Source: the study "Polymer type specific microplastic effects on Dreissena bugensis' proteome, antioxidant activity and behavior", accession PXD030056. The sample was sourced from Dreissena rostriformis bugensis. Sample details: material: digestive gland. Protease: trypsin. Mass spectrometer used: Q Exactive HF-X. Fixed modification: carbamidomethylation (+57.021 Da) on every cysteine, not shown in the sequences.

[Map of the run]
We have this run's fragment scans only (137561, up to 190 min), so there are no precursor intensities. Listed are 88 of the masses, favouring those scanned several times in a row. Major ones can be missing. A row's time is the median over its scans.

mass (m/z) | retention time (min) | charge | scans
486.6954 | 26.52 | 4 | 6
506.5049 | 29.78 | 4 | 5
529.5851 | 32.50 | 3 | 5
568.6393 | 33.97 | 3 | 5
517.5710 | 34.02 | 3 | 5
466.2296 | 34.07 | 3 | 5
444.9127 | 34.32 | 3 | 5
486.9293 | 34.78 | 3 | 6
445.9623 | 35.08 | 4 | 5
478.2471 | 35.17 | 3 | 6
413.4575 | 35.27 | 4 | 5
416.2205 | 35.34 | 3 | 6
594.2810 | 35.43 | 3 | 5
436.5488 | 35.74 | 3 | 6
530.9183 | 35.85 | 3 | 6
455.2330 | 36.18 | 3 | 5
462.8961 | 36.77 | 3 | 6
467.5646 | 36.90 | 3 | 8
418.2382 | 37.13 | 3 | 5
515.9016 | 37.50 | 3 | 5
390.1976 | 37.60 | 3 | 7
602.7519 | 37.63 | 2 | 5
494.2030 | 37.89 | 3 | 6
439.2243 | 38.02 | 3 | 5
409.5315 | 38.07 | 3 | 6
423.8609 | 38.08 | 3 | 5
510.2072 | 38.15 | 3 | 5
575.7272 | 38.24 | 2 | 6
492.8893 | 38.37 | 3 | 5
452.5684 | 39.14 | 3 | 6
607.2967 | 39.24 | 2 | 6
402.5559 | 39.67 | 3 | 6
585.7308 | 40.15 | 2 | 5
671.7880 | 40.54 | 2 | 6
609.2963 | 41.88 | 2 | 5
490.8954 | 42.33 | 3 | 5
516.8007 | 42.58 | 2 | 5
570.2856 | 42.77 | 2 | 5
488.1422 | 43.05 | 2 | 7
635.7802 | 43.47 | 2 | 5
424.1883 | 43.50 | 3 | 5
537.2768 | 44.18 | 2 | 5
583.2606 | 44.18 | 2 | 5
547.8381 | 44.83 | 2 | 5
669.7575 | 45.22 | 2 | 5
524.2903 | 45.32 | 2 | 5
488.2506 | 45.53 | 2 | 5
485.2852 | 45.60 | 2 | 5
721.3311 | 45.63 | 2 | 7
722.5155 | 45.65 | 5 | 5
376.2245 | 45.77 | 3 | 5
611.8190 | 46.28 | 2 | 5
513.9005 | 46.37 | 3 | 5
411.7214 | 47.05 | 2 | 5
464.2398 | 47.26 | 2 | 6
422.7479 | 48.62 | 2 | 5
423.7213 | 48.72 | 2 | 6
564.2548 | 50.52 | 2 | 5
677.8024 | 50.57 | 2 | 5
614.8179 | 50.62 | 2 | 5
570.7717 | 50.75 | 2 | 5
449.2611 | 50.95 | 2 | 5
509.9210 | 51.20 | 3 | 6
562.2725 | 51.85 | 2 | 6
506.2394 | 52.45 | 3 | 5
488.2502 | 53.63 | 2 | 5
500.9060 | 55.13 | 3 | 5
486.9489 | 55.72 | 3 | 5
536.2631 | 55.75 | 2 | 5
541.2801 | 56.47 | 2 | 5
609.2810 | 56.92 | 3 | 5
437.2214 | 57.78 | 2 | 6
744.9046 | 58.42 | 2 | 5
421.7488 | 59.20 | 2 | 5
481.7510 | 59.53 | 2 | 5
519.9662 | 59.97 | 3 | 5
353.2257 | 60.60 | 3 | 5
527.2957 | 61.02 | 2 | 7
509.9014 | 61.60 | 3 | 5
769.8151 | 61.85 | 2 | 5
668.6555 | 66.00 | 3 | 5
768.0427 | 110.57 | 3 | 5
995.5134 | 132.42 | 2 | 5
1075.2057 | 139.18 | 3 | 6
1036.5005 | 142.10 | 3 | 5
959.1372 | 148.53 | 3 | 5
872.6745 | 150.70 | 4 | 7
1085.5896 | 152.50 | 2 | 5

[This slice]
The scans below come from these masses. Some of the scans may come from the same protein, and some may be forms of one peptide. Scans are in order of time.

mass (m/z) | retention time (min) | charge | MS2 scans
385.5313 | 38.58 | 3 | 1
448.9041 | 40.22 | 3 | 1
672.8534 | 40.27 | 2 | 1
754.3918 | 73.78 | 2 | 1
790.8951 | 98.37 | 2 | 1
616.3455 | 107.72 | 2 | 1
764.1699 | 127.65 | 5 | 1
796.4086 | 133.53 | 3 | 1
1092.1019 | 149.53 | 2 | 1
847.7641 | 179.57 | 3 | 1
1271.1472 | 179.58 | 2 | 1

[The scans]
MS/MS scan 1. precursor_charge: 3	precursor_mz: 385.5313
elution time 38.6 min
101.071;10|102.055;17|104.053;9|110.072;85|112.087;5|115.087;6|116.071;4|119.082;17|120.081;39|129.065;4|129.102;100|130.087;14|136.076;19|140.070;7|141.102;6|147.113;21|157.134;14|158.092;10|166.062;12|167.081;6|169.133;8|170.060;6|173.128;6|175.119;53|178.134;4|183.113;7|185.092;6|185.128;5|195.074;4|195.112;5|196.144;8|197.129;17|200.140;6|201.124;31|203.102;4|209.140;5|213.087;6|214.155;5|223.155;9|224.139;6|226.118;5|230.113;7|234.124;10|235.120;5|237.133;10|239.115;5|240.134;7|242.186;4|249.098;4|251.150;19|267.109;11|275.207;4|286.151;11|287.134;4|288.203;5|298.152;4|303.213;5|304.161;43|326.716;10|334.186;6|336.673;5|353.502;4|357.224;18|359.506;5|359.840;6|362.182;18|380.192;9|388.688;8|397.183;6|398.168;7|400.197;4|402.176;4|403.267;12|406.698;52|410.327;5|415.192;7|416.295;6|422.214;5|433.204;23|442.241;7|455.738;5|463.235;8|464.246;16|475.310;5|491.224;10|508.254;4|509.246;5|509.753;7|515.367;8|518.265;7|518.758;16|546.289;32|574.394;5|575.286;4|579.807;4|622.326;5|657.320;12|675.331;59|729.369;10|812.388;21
Assignment: TQLHELEER
Assignment confidence: 0.99
Annotated peaks: imm. Q (101.071), imm. E (102.055), imm. H (110.072), imm. R-NH3 (112.087), y1-NH3 (158.092), y1 (175.119), b2-NH3 (213.087), b2 (230.113), y2-H2O (286.151), y2-NH3 (287.134), y2 (304.161), LHE-H2O internal (362.182), LHE internal (380.192), y6 2+ (406.698), y3-H2O (415.192), y3 (433.204), y7 2+ (463.235), QLHE internal (508.254), y8-H2O 2+ (518.265), y8-NH3 2+ (518.758), y4 (546.289), y5-H2O (657.320), y5 (675.331), y6 (812.388)

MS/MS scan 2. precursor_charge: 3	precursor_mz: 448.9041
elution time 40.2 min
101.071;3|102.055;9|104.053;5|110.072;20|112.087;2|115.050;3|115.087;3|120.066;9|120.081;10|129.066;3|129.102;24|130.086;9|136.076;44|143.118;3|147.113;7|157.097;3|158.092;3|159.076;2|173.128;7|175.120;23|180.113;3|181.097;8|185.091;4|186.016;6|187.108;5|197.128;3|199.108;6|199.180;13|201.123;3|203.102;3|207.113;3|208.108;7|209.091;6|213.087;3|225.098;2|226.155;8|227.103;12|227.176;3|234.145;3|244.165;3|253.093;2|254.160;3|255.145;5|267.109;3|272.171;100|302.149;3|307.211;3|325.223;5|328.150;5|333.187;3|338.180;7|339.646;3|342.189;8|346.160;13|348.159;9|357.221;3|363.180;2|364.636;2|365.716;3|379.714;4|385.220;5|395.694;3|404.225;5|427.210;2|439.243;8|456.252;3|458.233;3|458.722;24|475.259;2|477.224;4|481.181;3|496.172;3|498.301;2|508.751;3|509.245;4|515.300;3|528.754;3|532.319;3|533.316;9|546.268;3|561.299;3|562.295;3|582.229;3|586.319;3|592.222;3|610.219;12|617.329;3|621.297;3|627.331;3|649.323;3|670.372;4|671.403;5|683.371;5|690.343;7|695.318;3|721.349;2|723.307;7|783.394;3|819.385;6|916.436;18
Assignment: LLTTPEEEKER
Assignment confidence: 0.99
Annotated peaks: imm. E (102.055), imm. R-NH3 (112.087), y1-NH3 (158.092), y1 (175.120), a2 (199.180), b2 (227.176), y7 2+ (458.722), y8 2+ (509.245), y4 (561.299), y5 (690.343), y6 (819.385), y7 (916.436)

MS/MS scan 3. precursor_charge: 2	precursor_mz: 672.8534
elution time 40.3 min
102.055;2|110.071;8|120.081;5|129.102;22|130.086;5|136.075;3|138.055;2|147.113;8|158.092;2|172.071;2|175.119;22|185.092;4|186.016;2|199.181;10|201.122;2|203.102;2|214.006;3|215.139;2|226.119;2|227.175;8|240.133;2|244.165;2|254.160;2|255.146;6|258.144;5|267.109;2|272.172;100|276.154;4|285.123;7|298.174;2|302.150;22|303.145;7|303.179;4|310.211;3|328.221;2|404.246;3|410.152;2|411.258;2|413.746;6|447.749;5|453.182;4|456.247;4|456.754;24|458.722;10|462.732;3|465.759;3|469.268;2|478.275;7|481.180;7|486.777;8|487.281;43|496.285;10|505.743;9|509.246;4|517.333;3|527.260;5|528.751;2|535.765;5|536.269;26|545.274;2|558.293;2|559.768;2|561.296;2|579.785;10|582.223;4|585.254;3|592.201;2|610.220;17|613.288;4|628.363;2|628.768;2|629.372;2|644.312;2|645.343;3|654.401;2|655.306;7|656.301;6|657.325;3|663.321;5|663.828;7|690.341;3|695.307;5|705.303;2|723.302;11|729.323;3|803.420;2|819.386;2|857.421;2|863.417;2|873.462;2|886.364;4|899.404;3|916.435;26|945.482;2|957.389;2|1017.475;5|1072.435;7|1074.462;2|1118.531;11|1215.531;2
Same neutral mass as scan 2, at another charge and at about the same time. Shared peaks include that scan's b2, y1, y4, y5, y6, y7, y7 2+ and y8 2+.
Assignment: LLTTPEEEKER
Assignment confidence: 0.99
Annotated peaks: imm. E (102.055), y1-NH3 (158.092), y1 (175.119), a2 (199.181), b2 (227.175), b3-H2O (310.211), b3 (328.221), b4-H2O (411.258), y7 2+ (458.722), y8 2+ (509.246), y9 2+ (559.768), y4 (561.296), y5 (690.341), y6 (819.386), y7-NH3 (899.404), y7 (916.435), y8 (1017.475), y9 (1118.531)

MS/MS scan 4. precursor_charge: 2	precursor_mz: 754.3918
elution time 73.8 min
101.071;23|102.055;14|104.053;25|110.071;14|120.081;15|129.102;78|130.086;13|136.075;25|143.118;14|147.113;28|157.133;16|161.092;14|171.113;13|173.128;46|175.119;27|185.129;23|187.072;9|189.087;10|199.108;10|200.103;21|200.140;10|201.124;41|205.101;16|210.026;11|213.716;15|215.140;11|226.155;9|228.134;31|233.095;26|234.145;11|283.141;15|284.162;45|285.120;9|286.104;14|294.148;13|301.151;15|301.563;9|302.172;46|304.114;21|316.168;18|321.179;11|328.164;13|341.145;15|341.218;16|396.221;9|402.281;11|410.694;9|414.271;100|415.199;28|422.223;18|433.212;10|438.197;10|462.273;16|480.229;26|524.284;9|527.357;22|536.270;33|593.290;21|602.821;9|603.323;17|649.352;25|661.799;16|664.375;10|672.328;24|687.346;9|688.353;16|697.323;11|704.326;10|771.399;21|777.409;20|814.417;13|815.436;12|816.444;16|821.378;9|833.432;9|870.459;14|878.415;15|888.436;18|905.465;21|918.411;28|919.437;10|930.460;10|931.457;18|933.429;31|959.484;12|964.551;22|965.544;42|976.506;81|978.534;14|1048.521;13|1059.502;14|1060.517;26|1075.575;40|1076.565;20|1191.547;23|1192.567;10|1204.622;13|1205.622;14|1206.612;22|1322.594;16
Assignment: SLTMVAQQINTSSK
Assignment confidence: 0.99
Annotated peaks: imm. Q (101.071), imm. M (104.053), y1-H2O (129.102), y1-NH3 (130.086), y1 (147.113), a2 (173.128), b2 (201.124), y2 (234.145), b3-H2O (284.162), b3 (302.172), y3 (321.179), AQQ internal (328.164), b4-H2O (415.199), y4 (422.223), b4 (433.212), y5 (536.270), b6 (603.323), y6 (649.352), y7 (777.409), y8-NH3 (888.436), y8 (905.465), y9-NH3 (959.484), y9 (976.506), y10 (1075.575), y11 (1206.612)

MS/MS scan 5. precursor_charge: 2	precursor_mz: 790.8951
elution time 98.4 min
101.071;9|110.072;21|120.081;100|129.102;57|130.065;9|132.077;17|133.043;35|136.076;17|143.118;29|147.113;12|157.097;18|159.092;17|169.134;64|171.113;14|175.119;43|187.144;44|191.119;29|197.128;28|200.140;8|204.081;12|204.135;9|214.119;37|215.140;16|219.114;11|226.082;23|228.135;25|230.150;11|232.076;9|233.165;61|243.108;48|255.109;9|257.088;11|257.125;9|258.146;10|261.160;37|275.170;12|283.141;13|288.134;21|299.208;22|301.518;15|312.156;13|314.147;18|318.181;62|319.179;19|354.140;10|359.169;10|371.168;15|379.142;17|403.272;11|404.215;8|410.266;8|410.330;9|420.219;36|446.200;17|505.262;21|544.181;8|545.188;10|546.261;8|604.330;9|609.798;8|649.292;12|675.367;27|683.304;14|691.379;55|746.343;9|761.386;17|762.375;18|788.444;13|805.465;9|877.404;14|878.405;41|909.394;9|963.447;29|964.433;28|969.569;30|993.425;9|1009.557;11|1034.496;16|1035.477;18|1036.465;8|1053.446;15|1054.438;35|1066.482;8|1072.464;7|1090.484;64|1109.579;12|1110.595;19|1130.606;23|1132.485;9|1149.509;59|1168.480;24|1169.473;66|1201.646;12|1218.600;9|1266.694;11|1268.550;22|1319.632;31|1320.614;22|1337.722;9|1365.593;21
Assignment: AFCAGGDIIAVTEAGK via the M+1 peak
Assignment confidence: 0.90
Annotated peaks: imm. F (120.081), y1-H2O (129.102), imm. C(cam) (133.043), y1 (147.113), a2 (191.119), y2 (204.135), b2 (219.114), y3-NH3 (258.146), y3 (275.170), b3 (379.142), y4 (404.215), y5 (505.262), y6 (604.330), y7 (675.367), y8 (788.444), y12 (1130.606), y13 (1201.646)

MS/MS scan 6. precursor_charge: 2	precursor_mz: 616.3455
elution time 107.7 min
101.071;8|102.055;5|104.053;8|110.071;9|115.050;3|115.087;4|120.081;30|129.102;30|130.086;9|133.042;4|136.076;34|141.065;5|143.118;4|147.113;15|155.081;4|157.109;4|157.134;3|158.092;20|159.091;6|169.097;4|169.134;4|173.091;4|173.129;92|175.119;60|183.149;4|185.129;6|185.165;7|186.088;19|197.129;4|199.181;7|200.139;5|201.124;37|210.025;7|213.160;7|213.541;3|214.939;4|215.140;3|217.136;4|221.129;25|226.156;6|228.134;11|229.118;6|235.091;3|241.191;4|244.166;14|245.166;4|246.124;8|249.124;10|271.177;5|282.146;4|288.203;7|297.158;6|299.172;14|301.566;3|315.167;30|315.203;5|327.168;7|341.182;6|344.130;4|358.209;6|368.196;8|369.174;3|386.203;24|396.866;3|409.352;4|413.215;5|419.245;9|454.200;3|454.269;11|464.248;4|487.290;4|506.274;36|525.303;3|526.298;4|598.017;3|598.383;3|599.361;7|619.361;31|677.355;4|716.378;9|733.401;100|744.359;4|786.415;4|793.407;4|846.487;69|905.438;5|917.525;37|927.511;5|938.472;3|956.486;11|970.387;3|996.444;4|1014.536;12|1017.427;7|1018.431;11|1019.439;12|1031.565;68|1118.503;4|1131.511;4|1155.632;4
Assignment: SLNALNLSMIR
Assignment confidence: 0.99
Annotated peaks: imm. M (104.053), y1-H2O (157.109), AL-CO internal (157.134), y1-NH3 (158.092), a2 (173.129), y1 (175.119), AL internal (185.129), NA internal (186.088), LN-CO internal (200.139), b2 (201.124), LN internal (228.134), y2-NH3 (271.177), y2 (288.203), b3-H2O (297.158), LNA internal (299.172), b3 (315.167), a4 (358.209), b4-H2O (368.196), b4-NH3 (369.174), b4 (386.203), NALN internal (413.215), y3 (419.245), y4 (506.274), y5 (619.361), y6-NH3 (716.378), y6 (733.401), y7 (846.487), y8 (917.525), y9-NH3 (1014.536), y9 (1031.565)

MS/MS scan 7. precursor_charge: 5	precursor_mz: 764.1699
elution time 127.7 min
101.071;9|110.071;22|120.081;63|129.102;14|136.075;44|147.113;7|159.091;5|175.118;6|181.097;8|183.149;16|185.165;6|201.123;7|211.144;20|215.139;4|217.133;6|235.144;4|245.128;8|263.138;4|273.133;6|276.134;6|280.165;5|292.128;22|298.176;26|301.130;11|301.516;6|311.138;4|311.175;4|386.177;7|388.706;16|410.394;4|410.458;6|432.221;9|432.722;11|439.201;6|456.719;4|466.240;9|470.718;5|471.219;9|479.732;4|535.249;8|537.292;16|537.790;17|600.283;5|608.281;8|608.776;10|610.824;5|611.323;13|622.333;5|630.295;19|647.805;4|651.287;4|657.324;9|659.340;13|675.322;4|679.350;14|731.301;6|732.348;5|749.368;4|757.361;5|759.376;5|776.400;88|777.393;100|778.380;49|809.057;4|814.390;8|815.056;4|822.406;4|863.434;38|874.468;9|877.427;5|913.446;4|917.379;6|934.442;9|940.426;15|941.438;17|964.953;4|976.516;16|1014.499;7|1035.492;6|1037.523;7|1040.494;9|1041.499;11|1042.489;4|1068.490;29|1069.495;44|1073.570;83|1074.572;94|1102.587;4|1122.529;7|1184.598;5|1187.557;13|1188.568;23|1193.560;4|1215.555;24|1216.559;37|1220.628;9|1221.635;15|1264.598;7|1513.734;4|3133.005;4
Assignment: not identified

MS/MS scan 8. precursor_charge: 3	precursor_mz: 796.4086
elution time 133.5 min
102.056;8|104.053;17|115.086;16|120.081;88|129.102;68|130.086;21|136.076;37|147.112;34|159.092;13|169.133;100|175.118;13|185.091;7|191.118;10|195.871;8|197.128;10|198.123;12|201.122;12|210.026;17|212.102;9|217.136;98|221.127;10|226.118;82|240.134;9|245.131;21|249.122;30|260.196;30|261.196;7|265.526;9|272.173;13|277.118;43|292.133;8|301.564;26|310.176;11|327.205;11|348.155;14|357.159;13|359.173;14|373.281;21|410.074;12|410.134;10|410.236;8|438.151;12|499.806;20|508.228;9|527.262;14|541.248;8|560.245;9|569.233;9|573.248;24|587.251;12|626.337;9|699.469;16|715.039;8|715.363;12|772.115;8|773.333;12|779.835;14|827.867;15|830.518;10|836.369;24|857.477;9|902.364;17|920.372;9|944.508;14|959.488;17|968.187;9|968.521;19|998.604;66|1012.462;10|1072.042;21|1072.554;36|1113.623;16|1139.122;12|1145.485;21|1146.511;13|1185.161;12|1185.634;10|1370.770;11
Assignment: IMPQMTEWEKDPAMNLVIIK
Assignment confidence: 0.99
Annotated peaks: imm. E (102.056), imm. M (104.053), y1-H2O (129.102), y1-NH3 (130.086), y1 (147.112), imm. W (159.092), a2 (217.136), b2 (245.131), y2 (260.196), MPQ internal (357.159), MNL internal (359.173), y3 (373.281), y9 2+ (499.806), PAMNL internal (527.262), PQMTE internal (587.251), y6 (699.469), y18 3+ (715.039), y7 (830.518), b14-NH3 2+ (836.369), y16 2+ (959.488), y9 (998.604), y18 2+ (1072.042), y10 (1113.623), b9 (1146.511), y12 (1370.770)

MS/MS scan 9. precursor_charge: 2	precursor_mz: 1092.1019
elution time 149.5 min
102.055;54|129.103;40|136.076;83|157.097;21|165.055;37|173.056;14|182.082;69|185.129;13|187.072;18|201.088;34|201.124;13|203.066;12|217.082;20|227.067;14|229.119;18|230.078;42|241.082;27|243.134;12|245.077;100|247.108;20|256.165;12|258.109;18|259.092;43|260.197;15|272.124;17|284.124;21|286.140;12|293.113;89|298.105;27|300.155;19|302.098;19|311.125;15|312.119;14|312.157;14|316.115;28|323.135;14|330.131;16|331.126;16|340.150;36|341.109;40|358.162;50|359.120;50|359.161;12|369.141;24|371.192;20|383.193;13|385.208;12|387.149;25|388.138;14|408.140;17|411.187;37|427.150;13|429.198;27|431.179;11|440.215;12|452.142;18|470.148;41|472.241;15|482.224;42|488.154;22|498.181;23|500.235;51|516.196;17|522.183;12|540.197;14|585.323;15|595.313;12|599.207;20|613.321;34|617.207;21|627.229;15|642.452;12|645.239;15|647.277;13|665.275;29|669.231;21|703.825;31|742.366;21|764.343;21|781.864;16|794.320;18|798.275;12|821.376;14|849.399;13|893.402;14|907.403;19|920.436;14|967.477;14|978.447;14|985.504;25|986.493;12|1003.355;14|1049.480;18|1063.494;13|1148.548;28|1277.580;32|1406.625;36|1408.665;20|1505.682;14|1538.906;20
Assignment: no reliable match
Part of the spectrum fits: EDLAALEKDYEEVGVDSVEGEAEEEGGDEY (3+, m/z 1092.46): y1 (182.082), b2 (245.077), y2 (311.125), b3 (358.162), b4 (429.198), b5 (500.235), y5 (540.197), b6 (613.321), b7 (742.366), y7 (798.275), b10 (1148.548), b12 (1406.625)

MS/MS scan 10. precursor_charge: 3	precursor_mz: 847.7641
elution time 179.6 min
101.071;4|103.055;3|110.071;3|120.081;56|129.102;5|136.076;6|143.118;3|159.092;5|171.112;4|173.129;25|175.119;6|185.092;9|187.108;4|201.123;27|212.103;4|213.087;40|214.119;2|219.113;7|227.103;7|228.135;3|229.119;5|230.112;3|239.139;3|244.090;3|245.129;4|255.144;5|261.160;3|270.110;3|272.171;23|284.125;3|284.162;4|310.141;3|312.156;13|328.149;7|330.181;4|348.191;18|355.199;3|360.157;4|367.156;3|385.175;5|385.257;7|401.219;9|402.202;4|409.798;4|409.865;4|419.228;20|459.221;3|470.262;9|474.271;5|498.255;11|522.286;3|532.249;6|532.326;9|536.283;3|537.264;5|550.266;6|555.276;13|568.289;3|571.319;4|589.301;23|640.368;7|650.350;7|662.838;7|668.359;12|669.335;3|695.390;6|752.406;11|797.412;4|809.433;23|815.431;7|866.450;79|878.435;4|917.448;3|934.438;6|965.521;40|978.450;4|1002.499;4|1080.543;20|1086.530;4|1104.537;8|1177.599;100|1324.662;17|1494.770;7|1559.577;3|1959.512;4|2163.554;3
Assignment: TVFAMPETGIGLFPDVGGGYFLPR
Assignment confidence: 0.99
Annotated peaks: imm. F (120.081), imm. Y (136.076), GI-CO internal (143.118), GI internal (171.112), a2 (173.129), y1 (175.119), PD-CO internal (185.092), b2 (201.123), PD internal (213.087), VGG internal (214.119), FA internal (219.113), PE internal (227.103), GIG internal (228.135), FP internal (245.129), y2-NH3 (255.144), LF internal (261.160), y2 (272.171), PET-H2O internal (310.141), PDV internal (312.156), PET internal (328.149), b3-H2O (330.181), b3 (348.191), FPD internal (360.157), y3 (385.257), b4-H2O (401.219), b4 (419.228), FPDV internal (459.221), PETGI internal (498.255), b5-H2O (532.249), y4 (532.326), b5 (550.266), PETGIG internal (555.276), y11 2+ (589.301), y12 2+ (662.838), y5 (695.390), y6 (752.406), y7 (809.433), y8 (866.450), b9 (934.438), y9 (965.521), y10 (1080.543), b11-H2O (1086.530), b11 (1104.537), y11 (1177.599), y12 (1324.662), y14 (1494.770)

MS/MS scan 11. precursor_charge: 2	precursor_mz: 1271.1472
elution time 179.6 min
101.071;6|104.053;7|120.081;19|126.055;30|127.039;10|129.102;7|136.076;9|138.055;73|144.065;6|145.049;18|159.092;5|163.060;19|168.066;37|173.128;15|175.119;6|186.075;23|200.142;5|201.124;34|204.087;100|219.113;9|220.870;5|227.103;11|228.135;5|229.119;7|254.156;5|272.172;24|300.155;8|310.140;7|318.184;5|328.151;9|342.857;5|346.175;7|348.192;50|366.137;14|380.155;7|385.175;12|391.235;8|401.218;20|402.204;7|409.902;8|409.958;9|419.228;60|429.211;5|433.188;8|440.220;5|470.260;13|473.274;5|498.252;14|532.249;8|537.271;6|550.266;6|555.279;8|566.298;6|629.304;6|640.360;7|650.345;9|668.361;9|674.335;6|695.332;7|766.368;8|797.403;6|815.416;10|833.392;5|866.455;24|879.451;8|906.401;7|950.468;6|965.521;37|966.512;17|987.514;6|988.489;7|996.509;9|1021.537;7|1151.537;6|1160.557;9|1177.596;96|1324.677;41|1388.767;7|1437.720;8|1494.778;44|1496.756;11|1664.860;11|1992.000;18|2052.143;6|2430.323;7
The same neutral mass as scan 10, at another charge and at about the same time. Recurring here: that scan's b5, y1, y2, y8, y9, y11, y12 and y14.
Assignment: TVFAMPETGIGLFPDVGGGYFLPR
Assignment confidence: 0.99
Annotated peaks: imm. M (104.053), imm. F (120.081), imm. Y (136.076), a2 (173.128), y1 (175.119), b2 (201.124), FA internal (219.113), PE internal (227.103), GIG internal (228.135), y2 (272.172), PET-H2O internal (310.140), VFA internal (318.184), PET internal (328.151), b3 (348.192), PETG internal (385.175), a4 (391.235), b4-H2O (401.218), b4 (419.228), b5-H2O (532.249), b5 (550.266), PETGIG internal (555.279), b6-H2O (629.304), y8 (866.455), y9 (965.521), y19-H2O 2+ (987.514), y19 2+ (996.509), y11-NH3 (1160.557), y11 (1177.596), y12 (1324.677), y14 (1494.778), y16 (1664.860), y19 (1992.000)

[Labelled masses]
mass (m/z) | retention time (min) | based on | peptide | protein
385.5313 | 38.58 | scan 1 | TQLHELEER | Dynein regulatory complex protein 10 (A0A9D4MVC8)
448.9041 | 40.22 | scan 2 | LLTTPEEEKER | Dynein regulatory complex protein 10 (A0A9D4MVC8)
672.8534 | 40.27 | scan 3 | LLTTPEEEKER | Dynein regulatory complex protein 10 (A0A9D4MVC8)
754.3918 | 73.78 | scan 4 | SLTMVAQQINTSSK | Dynein regulatory complex protein 10 (A0A9D4MVC8)
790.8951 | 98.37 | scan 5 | AFCAGGDIIAVTEAGK via the M+1 peak | 3-hydroxyisobutyryl-CoA hydrolase, mitochondrial (A0A9D3YKW2)
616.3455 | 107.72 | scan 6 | SLNALNLSMIR | 3-hydroxyisobutyryl-CoA hydrolase, mitochondrial (A0A9D3YKW2)
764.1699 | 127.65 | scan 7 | no label | -
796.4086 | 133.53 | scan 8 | IMPQMTEWEKDPAMNLVIIK | 3-hydroxyisobutyryl-CoA hydrolase, mitochondrial (A0A9D3YKW2)
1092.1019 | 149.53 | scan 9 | no label | -
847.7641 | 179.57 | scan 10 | TVFAMPETGIGLFPDVGGGYFLPR | 3-hydroxyisobutyryl-CoA hydrolase, mitochondrial (A0A9D3YKW2)
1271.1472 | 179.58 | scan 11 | TVFAMPETGIGLFPDVGGGYFLPR | 3-hydroxyisobutyryl-CoA hydrolase, mitochondrial (A0A9D3YKW2)

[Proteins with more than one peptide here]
- Scans 1, 2, 3 and 4: 3 peptides of Dynein regulatory complex protein 10 (DPMN_006841, A0A9D4MVC8, Dreissena polymorpha). These scans cover residues 214-227, 272-282 and 434-442 of its 507 residues.
- Scans 5, 6, 8, 10 and 11: 4 peptides of 3-hydroxyisobutyryl-CoA hydrolase, mitochondrial (DPMN_075014, A0A9D3YKW2, Dreissena polymorpha). These scans cover residues 49-59, 61-80, 86-101 and 156-179 of its 380 residues.